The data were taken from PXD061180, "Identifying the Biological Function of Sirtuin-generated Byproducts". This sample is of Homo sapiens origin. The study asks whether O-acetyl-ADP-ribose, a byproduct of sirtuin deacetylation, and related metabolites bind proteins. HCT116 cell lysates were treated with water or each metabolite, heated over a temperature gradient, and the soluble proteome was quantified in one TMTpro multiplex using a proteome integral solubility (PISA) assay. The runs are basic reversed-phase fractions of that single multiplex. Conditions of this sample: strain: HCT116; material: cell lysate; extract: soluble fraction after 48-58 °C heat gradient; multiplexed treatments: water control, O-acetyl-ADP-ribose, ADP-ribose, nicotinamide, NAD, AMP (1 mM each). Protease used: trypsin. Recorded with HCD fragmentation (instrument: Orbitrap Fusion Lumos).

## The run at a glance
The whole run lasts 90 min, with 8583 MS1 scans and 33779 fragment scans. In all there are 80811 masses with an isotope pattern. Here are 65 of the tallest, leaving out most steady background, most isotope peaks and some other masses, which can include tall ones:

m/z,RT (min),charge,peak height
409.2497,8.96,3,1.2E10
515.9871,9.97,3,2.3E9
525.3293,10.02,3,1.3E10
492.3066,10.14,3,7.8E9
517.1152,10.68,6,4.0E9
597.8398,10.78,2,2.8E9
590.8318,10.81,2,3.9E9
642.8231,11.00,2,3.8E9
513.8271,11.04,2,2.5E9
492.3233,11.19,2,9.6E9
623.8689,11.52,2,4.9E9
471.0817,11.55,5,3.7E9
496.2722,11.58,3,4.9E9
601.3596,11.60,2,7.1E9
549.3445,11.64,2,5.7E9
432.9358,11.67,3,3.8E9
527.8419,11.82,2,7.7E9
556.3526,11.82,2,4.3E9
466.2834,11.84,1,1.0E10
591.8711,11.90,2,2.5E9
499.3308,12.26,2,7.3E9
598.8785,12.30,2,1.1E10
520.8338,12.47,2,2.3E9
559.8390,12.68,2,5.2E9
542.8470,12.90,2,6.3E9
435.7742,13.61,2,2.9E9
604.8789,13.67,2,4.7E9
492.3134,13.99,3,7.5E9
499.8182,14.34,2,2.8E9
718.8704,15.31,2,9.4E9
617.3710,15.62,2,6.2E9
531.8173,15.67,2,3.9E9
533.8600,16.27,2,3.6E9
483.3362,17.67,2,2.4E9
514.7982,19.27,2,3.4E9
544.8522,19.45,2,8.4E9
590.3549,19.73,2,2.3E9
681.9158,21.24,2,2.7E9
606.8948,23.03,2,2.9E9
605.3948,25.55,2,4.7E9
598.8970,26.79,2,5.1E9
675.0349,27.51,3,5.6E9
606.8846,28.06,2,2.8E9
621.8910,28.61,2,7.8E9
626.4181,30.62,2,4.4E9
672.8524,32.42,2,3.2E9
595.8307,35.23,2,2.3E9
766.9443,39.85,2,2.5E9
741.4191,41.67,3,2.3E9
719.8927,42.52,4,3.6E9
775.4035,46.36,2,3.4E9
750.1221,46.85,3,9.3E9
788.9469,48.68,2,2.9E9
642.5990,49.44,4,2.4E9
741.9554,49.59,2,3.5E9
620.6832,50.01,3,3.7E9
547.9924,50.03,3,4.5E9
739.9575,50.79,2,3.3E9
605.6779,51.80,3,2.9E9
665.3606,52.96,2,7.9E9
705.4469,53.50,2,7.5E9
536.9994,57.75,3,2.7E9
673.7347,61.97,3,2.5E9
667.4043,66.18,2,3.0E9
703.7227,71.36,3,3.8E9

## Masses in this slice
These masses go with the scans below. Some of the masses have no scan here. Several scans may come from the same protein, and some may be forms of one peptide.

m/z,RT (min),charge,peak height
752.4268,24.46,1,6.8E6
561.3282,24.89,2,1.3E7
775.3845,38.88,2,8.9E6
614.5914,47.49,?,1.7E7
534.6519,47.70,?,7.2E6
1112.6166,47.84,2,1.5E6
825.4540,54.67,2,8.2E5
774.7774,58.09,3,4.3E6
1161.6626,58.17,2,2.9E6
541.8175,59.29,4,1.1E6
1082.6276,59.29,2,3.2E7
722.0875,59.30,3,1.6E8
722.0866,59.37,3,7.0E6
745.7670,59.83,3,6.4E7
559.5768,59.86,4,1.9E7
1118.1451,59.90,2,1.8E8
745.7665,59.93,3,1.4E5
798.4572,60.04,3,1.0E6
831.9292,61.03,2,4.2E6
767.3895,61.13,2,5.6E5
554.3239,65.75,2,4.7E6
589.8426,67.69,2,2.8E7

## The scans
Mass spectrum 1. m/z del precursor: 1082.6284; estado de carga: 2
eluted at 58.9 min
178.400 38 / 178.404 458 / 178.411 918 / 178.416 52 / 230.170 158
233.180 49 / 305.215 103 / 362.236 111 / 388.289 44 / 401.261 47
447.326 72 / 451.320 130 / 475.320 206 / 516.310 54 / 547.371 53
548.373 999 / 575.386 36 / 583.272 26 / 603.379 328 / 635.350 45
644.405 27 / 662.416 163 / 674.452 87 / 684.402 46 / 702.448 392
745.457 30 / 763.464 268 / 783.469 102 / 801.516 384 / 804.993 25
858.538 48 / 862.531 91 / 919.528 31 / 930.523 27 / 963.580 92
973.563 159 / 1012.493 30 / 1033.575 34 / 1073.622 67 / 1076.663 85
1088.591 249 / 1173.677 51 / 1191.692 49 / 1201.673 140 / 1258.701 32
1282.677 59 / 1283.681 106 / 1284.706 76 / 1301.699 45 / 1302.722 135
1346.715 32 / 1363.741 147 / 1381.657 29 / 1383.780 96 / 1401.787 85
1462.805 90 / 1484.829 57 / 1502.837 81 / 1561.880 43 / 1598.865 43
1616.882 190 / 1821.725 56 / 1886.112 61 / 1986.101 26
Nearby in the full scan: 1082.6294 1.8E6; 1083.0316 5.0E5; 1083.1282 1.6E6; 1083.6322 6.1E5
Labelled peaks: 451.320 (y1 +K(+304.21)), 548.373 (y2 +P), 662.416 (y3 +N), 763.464 (y4 +T), 862.531 (y5 +V), 963.580 (y6 +T), 1076.663 (y7 +L), 1191.692 (y8 +D), 1363.741 (y10 +GD), 1462.805 (y11 +V), 1561.880 (y12 +V), 362.236 (b1 +(+304.21)-G), 475.320 (b2 +I), 603.379 (b3 +Q), 702.448 (b4 +V), 801.516 (b5 +V), 858.538 (b6 +G), 973.563 (b7 +D), 1088.591 (b8 +D), 1201.673 (b9 +L), 1302.722 (b10 +T), 1401.787 (b11 +V), 1502.837 (b12 +T), 1616.882 (b13 +N), 644.405 (y3-H2O), 745.457 (y4-H2O), 1173.677 (y8-H2O), 1346.715 (y10-NH3), 1284.706 (b10-H2O), 1383.780 (b11-H2O), 1484.829 (b12-H2O), 1598.865 (b13-H2O), 447.326 (a2), 575.386 (a3), 674.452 (a4), 1073.622 (precursor-H2O^2+), 305.215 (tag ion)
Candidates:
  (+304.21)-GIQVVGDDLTVTNPK(+304.21) (secure, 99%)
Source protein: Alpha-enolase (ENO1, P06733)

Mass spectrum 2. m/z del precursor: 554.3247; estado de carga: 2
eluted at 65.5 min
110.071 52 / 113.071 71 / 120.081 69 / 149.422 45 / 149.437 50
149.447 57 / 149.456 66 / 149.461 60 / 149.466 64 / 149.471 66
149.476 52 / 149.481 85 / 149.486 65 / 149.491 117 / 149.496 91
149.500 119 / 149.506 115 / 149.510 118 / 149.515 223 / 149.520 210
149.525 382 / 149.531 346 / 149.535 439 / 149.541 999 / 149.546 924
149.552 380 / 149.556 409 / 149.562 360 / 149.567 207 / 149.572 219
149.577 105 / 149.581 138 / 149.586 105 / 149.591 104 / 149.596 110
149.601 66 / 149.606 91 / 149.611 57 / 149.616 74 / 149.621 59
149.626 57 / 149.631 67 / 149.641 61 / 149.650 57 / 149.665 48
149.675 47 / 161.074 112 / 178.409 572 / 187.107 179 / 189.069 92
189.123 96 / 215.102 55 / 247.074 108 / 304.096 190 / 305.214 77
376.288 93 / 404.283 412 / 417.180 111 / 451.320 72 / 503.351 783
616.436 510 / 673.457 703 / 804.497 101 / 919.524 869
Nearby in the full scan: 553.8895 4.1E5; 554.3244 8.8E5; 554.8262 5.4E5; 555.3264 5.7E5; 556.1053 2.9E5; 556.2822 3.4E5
Labelled peaks: 189.123 (y2 +VA), 404.283 (b1 +(+304.21)-V), 503.351 (b2 +V), 616.436 (b3 +I), 673.457 (b4 +G), 804.497 (b5 +M), 919.524 (b6 +D), 417.180 (y4-H2O), 376.288 (a1), 304.096 (internal GMD), 305.214 (tag ion)
Candidates:
  (+304.21)-VVIGMDVA (secure, 98%)
Source protein: Alpha-enolase (ENO1, P06733) (or a close relative)

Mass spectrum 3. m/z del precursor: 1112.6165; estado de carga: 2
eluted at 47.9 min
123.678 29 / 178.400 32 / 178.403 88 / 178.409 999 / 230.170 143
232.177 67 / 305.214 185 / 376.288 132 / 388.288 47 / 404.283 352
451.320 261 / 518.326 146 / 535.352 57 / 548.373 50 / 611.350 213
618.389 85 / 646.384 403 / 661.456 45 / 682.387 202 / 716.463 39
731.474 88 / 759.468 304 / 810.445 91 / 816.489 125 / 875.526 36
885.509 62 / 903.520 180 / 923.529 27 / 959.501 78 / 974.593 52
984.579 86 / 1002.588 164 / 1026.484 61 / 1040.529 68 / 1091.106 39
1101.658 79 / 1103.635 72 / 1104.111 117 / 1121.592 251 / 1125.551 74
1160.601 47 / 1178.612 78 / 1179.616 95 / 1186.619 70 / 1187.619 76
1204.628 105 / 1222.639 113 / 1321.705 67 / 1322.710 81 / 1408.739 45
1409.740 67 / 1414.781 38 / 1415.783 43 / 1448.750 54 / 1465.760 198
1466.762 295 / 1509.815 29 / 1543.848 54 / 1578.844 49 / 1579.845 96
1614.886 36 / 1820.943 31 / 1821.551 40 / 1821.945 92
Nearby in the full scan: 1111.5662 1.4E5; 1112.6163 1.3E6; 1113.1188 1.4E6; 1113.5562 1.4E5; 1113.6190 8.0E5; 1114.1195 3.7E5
Labelled peaks: 451.320 (y1 +K(+304.21)), 611.350 (y2 +C(+57.02)), 682.387 (y3 +A), 810.445 (y4 +Q), 923.529 (y5 +L), 1121.592 (y7 +E(-18.01)S), 1222.639 (y8 +T), 1321.705 (y9 +V), 1408.739 (y10 +S), 1465.760 (y11 +G), 1578.844 (y12 +I), 1820.943 (y14 +NQ), 404.283 (b1 +(+304.21)-V), 518.326 (b2 +N), 646.384 (b3 +Q), 759.468 (b4 +I), 816.489 (b5 +G), 903.520 (b6 +S), 1002.588 (b7 +V), 1103.635 (b8 +T), 1414.781 (b11 +E(-18.01)SL), 1204.628 (y8-H2O), 885.509 (b6-H2O), 984.579 (b7-H2O), 376.288 (a1), 618.389 (a3), 731.474 (a4), 875.526 (a6), 974.593 (a7), 1104.111 (precursor-NH3^2+), 305.214 (tag ion), 1322.710 (y9 isotope), 1409.740 (y10 isotope), 1415.783 (b11 isotope), 1466.762 (y11 isotope)
Candidates:
  (+304.21)-VNQIGSVTE(-18.01)SLQAC(+57.02)K(+304.21) (outside chance, 30%)
  (+304.21)-VNQIGSVTE(-18.01)SIQAC(+57.02)K(+304.21) (outside chance, 30%)
  (+304.21)-VNQIGSVTES(-18.01)LQAC(+57.02)K(+304.21) (outside chance, 25%)
Source protein: Alpha-enolase (ENO1, P06733) (or a close relative)

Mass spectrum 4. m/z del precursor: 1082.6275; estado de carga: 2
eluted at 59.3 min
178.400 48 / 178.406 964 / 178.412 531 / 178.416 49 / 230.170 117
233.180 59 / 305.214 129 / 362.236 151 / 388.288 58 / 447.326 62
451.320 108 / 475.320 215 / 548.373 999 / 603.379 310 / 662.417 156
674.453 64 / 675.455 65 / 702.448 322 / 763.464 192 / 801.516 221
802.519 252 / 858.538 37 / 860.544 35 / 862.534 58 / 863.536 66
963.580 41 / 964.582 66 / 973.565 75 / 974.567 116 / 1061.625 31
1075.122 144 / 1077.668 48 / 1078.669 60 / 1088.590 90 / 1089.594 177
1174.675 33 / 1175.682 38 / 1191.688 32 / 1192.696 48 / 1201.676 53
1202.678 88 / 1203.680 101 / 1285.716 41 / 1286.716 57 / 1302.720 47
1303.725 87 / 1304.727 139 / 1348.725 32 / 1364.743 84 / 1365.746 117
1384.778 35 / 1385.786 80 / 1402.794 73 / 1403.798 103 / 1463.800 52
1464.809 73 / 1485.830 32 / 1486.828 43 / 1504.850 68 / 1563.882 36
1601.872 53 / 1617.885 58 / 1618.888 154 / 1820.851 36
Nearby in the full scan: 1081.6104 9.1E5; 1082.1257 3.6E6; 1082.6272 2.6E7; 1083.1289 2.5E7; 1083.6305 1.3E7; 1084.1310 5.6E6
The same precursor as scan 1 and at about the same time. The peaks in common include scan 1's b10, y1, y2, y3, y4, y5, y6 and y8.
Labelled peaks: 451.320 (y1 +K(+304.21)), 548.373 (y2 +P), 662.417 (y3 +N), 763.464 (y4 +T), 862.534 (y5 +V), 963.580 (y6 +T), 1191.688 (y8 +DL), 362.236 (b1 +(+304.21)-G), 475.320 (b2 +I), 603.379 (b3 +Q), 702.448 (b4 +V), 801.516 (b5 +V), 858.538 (b6 +G), 973.565 (b7 +D), 1088.590 (b8 +D), 1201.676 (b9 +L), 1302.720 (b10 +T), 1174.675 (y8-NH3), 1384.778 (b11-NH3), 447.326 (a2), 674.453 (a4), 305.214 (tag ion), 1175.682 (y8-NH3 isotope)
Candidates:
  (+304.21)-GIQVVGDDLTVTNPK(+304.21) (secure, 99%)
Source protein: Alpha-enolase (ENO1, P06733)

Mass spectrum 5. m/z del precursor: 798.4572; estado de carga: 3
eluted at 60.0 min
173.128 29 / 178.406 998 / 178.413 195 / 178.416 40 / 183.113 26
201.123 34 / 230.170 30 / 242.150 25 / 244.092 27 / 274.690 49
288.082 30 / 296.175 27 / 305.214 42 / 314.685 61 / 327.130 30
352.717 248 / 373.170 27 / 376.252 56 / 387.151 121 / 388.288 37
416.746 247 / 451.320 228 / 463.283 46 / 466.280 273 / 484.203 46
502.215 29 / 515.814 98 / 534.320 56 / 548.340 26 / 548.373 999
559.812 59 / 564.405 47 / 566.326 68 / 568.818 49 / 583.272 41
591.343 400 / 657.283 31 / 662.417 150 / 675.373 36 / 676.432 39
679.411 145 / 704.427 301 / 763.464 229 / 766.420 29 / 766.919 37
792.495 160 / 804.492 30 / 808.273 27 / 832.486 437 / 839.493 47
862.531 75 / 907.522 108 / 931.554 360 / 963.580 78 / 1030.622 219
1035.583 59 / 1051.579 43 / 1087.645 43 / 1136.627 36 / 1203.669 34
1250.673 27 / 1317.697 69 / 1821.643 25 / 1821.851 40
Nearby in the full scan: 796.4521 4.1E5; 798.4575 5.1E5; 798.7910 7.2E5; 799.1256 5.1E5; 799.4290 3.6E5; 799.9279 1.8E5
Against scan 1, the neutral mass is about 229.11 Da heavier. The peaks in common include that scan's y1, y2, y3, y4, y5 and y6. Shifted by that mass: scan 1's b1 to 591.343 (b4 here), b2 to 704.427 (b5 here), b3 to 832.486 (b6 here), b4 to 931.554 (b7 here), b5 to 1030.622 (b8 here).
Labelled peaks: 451.320 (y1 +K(+304.21)), 548.373 (y2 +P), 274.690 (y2^2+), 662.417 (y3 +N), 763.464 (y4 +T), 862.531 (y5 +V), 963.580 (y6 +T), 376.252 (b1 +(+304.21)-A), 463.283 (b2 +S), 534.320 (b3 +A), 591.343 (b4 +G), 704.427 (b5 +I), 832.486 (b6 +Q), 931.554 (b7 +V), 1030.622 (b8 +V), 1087.645 (b9 +G), 1317.697 (b11 +DD), 676.432 (a5), 804.492 (a6), 173.128 (internal TV-CO), 183.113 (internal TV-H2O), 201.123 (internal TV), 242.150 (internal IQ), 288.082 (internal GDD), 387.151 (internal VGDD), 305.214 (tag ion)
Candidates:
  (+304.21)-ASAGIQVVGDDLTVTNPK(+304.21) (secure, 99%)
Source protein: Alpha-enolase (ENO1, P06733)

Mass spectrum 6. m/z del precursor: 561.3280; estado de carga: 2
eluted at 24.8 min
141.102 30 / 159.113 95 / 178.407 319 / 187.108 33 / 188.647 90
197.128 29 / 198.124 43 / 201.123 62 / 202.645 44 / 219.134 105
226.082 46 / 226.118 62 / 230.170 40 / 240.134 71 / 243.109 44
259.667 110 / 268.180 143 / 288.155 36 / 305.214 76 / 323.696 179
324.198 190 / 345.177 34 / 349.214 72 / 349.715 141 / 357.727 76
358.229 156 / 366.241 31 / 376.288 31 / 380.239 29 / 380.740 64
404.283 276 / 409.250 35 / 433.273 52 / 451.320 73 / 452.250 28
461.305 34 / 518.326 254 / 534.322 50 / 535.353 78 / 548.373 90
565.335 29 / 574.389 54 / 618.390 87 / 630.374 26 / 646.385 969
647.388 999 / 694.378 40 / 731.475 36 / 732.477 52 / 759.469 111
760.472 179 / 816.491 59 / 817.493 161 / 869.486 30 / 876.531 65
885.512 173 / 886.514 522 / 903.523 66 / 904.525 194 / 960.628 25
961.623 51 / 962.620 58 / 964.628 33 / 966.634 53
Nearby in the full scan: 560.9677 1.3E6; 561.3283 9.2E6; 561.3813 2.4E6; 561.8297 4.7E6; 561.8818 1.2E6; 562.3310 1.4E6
Labelled peaks: 219.134 (y2 +VT), 404.283 (b1 +(+304.21)-V), 518.326 (b2 +N), 646.385 (b3 +Q), 759.469 (b4 +I), 816.491 (b5 +G), 903.523 (b6 +S), 201.123 (y2-H2O), 288.155 (y3-H2O), 345.177 (y4-H2O), 885.512 (b6-H2O), 376.288 (a1), 618.390 (a3), 731.475 (a4), 305.214 (tag ion)
Candidates:
  (+304.21)-VNQIGSVT (secure, 99%)
Source protein: Alpha-enolase (ENO1, P06733) (or a close relative)

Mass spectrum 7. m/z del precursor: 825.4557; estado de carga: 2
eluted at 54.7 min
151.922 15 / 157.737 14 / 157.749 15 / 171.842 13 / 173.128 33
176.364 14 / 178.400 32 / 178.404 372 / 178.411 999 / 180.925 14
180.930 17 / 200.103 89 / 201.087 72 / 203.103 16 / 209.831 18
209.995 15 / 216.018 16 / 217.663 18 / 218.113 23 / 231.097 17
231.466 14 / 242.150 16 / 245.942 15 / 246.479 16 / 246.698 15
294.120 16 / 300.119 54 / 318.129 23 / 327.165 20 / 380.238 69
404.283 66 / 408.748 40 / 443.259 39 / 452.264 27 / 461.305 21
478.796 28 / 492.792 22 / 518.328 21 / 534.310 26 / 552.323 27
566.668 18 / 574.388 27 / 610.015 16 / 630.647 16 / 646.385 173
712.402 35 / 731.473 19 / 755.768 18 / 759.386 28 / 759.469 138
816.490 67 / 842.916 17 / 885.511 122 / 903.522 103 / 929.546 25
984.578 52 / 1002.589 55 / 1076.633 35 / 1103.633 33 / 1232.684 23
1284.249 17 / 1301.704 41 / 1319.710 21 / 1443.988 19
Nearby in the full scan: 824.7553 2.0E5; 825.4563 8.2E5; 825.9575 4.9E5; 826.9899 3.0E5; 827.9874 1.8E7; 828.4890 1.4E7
Labelled peaks: 218.113 (y2 +QA), 404.283 (b1 +(+304.21)-V), 518.328 (b2 +N), 646.385 (b3 +Q), 759.469 (b4 +I), 816.490 (b5 +G), 903.522 (b6 +S), 1002.589 (b7 +V), 1103.633 (b8 +T), 1232.684 (b9 +E), 1319.710 (b10 +S), 200.103 (y2-H2O), 201.087 (y2-NH3), 885.511 (b6-H2O), 984.578 (b7-H2O), 1301.704 (b10-H2O), 731.473 (a4), 300.119 (internal TES-H2O), 318.129 (internal TES)
Candidates:
  (+304.21)-VNQIGSVTESLQA (uncertain, 50%)
  (+304.21)-VNQIGSVTESIQA (uncertain, 50%)
I/L variants: identical fragment masses.
Source protein: Alpha-enolase (ENO1, P06733) (or a close relative)

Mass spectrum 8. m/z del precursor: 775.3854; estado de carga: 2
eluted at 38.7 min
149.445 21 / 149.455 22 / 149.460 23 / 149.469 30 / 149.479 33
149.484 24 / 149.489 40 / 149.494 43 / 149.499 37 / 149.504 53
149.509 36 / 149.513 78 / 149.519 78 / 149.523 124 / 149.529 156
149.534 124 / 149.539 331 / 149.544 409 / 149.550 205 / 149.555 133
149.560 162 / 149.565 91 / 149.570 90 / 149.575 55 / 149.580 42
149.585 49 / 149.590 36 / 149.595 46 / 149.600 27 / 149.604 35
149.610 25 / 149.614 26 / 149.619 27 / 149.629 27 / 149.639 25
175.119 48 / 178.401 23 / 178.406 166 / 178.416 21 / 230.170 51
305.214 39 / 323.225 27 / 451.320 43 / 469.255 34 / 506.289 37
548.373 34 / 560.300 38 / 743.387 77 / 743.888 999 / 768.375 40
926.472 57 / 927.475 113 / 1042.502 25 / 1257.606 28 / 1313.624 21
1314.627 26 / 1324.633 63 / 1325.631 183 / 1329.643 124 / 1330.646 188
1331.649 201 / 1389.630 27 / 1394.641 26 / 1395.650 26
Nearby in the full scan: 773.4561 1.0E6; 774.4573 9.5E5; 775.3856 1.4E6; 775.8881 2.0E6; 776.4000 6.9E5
Labelled peaks: no assignments
Candidates: none found

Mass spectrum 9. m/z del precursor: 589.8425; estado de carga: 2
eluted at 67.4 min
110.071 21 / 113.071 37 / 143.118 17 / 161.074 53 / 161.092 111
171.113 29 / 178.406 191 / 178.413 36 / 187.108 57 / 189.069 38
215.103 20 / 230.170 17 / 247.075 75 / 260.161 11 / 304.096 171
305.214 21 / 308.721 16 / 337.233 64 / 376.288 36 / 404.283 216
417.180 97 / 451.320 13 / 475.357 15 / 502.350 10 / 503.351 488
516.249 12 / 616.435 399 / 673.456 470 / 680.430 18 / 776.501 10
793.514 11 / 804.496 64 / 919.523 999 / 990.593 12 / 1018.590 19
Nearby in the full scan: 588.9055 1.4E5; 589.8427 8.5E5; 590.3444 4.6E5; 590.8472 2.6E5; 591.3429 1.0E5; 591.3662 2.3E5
Compared with scan 2, the neutral mass is about 71.04 Da heavier. Shared peaks include scan 2's b1, b2, b3, b4, b5 and b6. Shifted by that mass: that scan's y2 to 260.161 (y3 here).
Labelled peaks: 161.092 (y2 +AA), 260.161 (y3 +V), 404.283 (b1 +(+304.21)-V), 503.351 (b2 +V), 616.435 (b3 +I), 673.456 (b4 +G), 804.496 (b5 +M), 919.523 (b6 +D), 1018.590 (b7 +V), 376.288 (a1), 475.357 (a2), 776.501 (a5), 990.593 (a7), 143.118 (internal IG-CO), 161.074 (internal GM-CO), 171.113 (internal IG), 187.108 (internal DV-CO), 189.069 (internal GM), 215.103 (internal DV), 247.075 (internal MD), 304.096 (internal GMD), 417.180 (internal IGMD), 305.214 (tag ion)
Candidates:
  (+304.21)-VVIGMDVAA (secure, 99%)
Source protein: Alpha-enolase (ENO1, P06733) (or a close relative)

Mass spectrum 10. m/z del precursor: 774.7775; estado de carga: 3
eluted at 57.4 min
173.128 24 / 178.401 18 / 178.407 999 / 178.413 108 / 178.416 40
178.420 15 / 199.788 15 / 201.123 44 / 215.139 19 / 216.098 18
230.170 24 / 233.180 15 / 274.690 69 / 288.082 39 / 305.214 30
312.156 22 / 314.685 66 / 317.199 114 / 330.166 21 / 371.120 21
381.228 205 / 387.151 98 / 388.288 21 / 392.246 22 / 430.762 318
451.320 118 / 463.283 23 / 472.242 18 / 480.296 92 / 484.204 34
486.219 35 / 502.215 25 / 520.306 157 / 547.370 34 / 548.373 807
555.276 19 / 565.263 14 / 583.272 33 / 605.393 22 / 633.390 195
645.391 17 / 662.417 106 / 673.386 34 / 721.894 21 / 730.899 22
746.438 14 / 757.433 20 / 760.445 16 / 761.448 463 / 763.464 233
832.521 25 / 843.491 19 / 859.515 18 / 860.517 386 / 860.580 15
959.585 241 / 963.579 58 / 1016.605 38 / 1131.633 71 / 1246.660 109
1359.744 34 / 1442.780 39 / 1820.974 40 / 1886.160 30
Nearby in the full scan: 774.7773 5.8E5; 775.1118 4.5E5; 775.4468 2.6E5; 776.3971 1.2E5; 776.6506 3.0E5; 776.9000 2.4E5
Against scan 5, the neutral mass is about 71.04 Da lighter. Recurring here: that scan's y1, y2, y2^2+, y3, y4 and y6. Shifted by that mass: scan 5's b2 to 392.246 (b1 here), b3 to 463.283 (b2 here), b4 to 520.306 (b3 here), b5 to 633.390 (b4 here), b6 to 761.448 (b5 here).
Labelled peaks: 451.320 (y1 +K(+304.21)), 548.373 (y2 +P), 274.690 (y2^2+), 662.417 (y3 +N), 763.464 (y4 +T), 963.579 (y6 +TV), 392.246 (b1 +(+304.21)-S), 463.283 (b2 +A), 520.306 (b3 +G), 633.390 (b4 +I), 761.448 (b5 +Q), 860.517 (b6 +V), 959.585 (b7 +V), 1016.605 (b8 +G), 1131.633 (b9 +D), 1246.660 (b10 +D), 1359.744 (b11 +L), 645.391 (y3-NH3), 746.438 (y4-NH3), 843.491 (b6-NH3), 1442.780 (b12-H2O), 605.393 (a4), 832.521 (a6), 173.128 (internal TV-CO), 201.123 (internal TV), 215.139 (internal LT), 216.098 (internal TN), 288.082 (internal GDD), 312.156 (internal DLT-H2O), 330.166 (internal DLT), 387.151 (internal VGDD), 305.214 (tag ion)
Candidates:
  (+304.21)-SAGIQVVGDDLTVTNPK(+304.21) (secure, 99%)
Source protein: Alpha-enolase (ENO1, P06733)

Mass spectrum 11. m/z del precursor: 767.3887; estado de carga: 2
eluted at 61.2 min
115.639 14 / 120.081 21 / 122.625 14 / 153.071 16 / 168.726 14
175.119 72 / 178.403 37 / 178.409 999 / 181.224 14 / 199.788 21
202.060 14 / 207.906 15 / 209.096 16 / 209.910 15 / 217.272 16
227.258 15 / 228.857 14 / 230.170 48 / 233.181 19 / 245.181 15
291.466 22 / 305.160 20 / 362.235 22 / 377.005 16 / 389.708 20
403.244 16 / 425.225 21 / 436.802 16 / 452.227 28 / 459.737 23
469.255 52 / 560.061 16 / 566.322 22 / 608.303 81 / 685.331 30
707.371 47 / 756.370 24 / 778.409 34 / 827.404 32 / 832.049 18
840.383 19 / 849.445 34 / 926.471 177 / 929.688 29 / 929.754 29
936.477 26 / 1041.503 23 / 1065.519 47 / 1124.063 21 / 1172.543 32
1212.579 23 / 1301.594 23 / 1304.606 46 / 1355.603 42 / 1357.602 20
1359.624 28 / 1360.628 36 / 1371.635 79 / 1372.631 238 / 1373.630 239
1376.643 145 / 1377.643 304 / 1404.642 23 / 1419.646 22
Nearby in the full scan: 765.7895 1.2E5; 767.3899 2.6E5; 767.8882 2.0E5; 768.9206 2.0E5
Labelled peaks: 175.119 (y1 +R), 469.255 (y3 +FF), 685.331 (y5 +SE), 756.370 (y6 +A), 827.404 (y7 +A), 926.471 (y8 +V), 1041.503 (y9 +D), 1172.543 (y10 +M), 362.235 (b1 +(+304.21)-G), 608.303 (b3 +MD), 707.371 (b4 +V), 778.409 (b5 +A), 849.445 (b6 +A), 936.477 (b7 +S), 1065.519 (b8 +E), 1212.579 (b9 +F), 305.160 (y2-NH3), 452.227 (y3-NH3), 120.081 (Imm-F)
Candidates:
  (+304.21)-GMDVAASEFFR (secure, 99%)
Source protein: Alpha-enolase (ENO1, P06733)

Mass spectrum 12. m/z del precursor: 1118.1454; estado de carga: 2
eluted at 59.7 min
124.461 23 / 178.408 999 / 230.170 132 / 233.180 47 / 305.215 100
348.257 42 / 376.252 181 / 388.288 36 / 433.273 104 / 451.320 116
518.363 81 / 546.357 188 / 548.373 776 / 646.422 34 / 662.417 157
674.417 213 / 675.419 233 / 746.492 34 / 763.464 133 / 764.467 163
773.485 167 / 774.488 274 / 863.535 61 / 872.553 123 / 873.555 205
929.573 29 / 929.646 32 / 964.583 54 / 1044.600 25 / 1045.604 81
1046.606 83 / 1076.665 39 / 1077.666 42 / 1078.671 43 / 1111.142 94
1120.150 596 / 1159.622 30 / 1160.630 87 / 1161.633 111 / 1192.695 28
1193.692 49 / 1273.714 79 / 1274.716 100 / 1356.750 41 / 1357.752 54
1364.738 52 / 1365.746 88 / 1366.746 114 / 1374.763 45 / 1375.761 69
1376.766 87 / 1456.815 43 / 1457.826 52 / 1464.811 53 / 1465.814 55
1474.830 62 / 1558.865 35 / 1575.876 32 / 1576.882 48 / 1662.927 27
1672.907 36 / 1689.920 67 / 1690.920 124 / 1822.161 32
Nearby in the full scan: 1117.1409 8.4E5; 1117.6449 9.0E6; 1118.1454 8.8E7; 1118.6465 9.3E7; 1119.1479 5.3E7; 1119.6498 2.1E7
Relative to scan 1, the neutral mass is about 71.03 Da heavier. Recurring here: that scan's y1, y2, y3, y4 and y7. Shifted by that mass: scan 1's b1 to 433.273 (b2 here), b2 to 546.357 (b3 here), b3 to 674.417 (b4 here), b4 to 773.485 (b5 here), b5 to 872.553 (b6 here).
Labelled peaks: 451.320 (y1 +K(+304.21)), 548.373 (y2 +P), 662.417 (y3 +N), 763.464 (y4 +T), 1076.665 (y7 +LTV), 376.252 (b1 +(+304.21)-A), 433.273 (b2 +G), 546.357 (b3 +I), 674.417 (b4 +Q), 773.485 (b5 +V), 872.553 (b6 +V), 929.573 (b7 +G), 1044.600 (b8 +D), 1159.622 (b9 +D), 1672.907 (y13-NH3), 348.257 (a1), 518.363 (a3), 646.422 (a4), 305.215 (tag ion), 1077.666 (y7 isotope), 1078.671 (y7 2nd isotope)
Candidates:
  (+304.21)-AGIQVVGDDLTVTNPK(+304.21) (secure, 99%)
Source protein: Alpha-enolase (ENO1, P06733)

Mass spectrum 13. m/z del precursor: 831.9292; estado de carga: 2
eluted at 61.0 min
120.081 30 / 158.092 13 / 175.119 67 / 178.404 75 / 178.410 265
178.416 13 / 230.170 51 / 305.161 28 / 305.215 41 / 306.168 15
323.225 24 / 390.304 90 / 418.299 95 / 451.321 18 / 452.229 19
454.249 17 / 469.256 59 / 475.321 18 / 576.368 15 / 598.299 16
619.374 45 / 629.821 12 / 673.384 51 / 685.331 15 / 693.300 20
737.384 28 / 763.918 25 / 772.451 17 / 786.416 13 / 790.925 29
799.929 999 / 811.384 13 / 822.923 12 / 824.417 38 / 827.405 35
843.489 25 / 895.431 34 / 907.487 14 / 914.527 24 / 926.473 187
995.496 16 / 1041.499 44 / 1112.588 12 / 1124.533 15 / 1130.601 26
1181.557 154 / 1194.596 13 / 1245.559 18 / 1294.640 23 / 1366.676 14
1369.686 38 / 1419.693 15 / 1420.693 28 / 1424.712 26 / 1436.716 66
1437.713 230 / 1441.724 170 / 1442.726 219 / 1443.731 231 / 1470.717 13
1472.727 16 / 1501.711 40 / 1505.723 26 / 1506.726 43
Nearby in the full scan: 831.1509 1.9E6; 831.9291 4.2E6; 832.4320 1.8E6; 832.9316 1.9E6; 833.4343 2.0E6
Relative to scan 11, the neutral mass is about 129.08 Da heavier. Recurring here: that scan's y1, y3, y5, y7, y8 and y9. Moved by the same mass: scan 11's b3 to 737.384 (b4 here), b5 to 907.487 (b6 here), b8 to 1194.596 (b9 here).
Labelled peaks: 175.119 (y1 +R), 469.256 (y3 +FF), 598.299 (y4 +E), 685.331 (y5 +S), 827.405 (y7 +AA), 926.473 (y8 +V), 1041.499 (y9 +D), 1245.559 (y11 +GM(+15.99)), 418.299 (b1 +(+304.21)-I), 475.321 (b2 +G), 737.384 (b4 +M(+15.99)D), 907.487 (b6 +VA), 1194.596 (b9 +ASE), 158.092 (y1-NH3), 305.161 (y2-NH3), 452.229 (y3-NH3), 1124.533 (y10-CH4SO), 1181.557 (y11-CH4SO), 673.384 (b4-CH4SO), 772.451 (b5-CH4SO), 843.489 (b6-CH4SO), 914.527 (b7-CH4SO), 1130.601 (b9-CH4SO), 1470.717 (b11-H2O), 390.304 (a1), 799.929 (precursor-CH4SO^2+), 822.923 (precursor-H2O^2+), 120.081 (Imm-F), 305.215 (tag ion)
Candidates:
  (+304.21)-IGM(+15.99)DVAASEFFR (secure, 99%)
Source protein: Alpha-enolase (ENO1, P06733)

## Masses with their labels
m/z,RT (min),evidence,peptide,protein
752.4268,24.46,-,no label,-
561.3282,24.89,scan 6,(+304.21)-VNQIGSVT,ENO1 (or a close relative)
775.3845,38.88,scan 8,no label,-
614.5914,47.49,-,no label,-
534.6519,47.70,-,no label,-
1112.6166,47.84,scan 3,(+304.21)-VNQIGSVTE(-18.01)SLQAC(+57.02)K(+304.21) (site uncertain),ENO1 (or a close relative)
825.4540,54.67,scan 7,(+304.21)-VNQIGSVTESLQA (I or L uncertain),ENO1 (or a close relative)
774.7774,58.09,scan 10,(+304.21)-SAGIQVVGDDLTVTNPK(+304.21),ENO1
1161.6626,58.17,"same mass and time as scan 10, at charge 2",(+304.21)-SAGIQVVGDDLTVTNPK(+304.21),ENO1
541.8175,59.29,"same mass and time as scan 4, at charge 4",(+304.21)-GIQVVGDDLTVTNPK(+304.21),ENO1
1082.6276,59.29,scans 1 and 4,(+304.21)-GIQVVGDDLTVTNPK(+304.21),ENO1
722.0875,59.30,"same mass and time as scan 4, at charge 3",(+304.21)-GIQVVGDDLTVTNPK(+304.21),ENO1
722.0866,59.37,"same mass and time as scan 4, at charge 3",(+304.21)-GIQVVGDDLTVTNPK(+304.21),ENO1
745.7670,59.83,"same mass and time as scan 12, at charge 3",(+304.21)-AGIQVVGDDLTVTNPK(+304.21),ENO1
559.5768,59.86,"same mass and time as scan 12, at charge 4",(+304.21)-AGIQVVGDDLTVTNPK(+304.21),ENO1
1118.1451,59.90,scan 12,(+304.21)-AGIQVVGDDLTVTNPK(+304.21),ENO1
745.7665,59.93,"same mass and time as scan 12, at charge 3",(+304.21)-AGIQVVGDDLTVTNPK(+304.21),ENO1
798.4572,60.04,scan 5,(+304.21)-ASAGIQVVGDDLTVTNPK(+304.21),ENO1
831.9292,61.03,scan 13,(+304.21)-IGM(+15.99)DVAASEFFR,ENO1
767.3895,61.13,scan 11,(+304.21)-GMDVAASEFFR,ENO1
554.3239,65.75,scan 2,(+304.21)-VVIGMDVA,ENO1 (or a close relative)
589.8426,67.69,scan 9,(+304.21)-VVIGMDVAA,ENO1 (or a close relative)

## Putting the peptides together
- Scans 1, 2, 3, 4, 5, 6, 7, 9, 10, 11, 12 and 13: 11 peptides of Alpha-enolase (ENO1, P06733). These scans cover residues 240-253, 309-326 and 344-358 of its 434 residues. 5 of the peptides could also come from a close relative.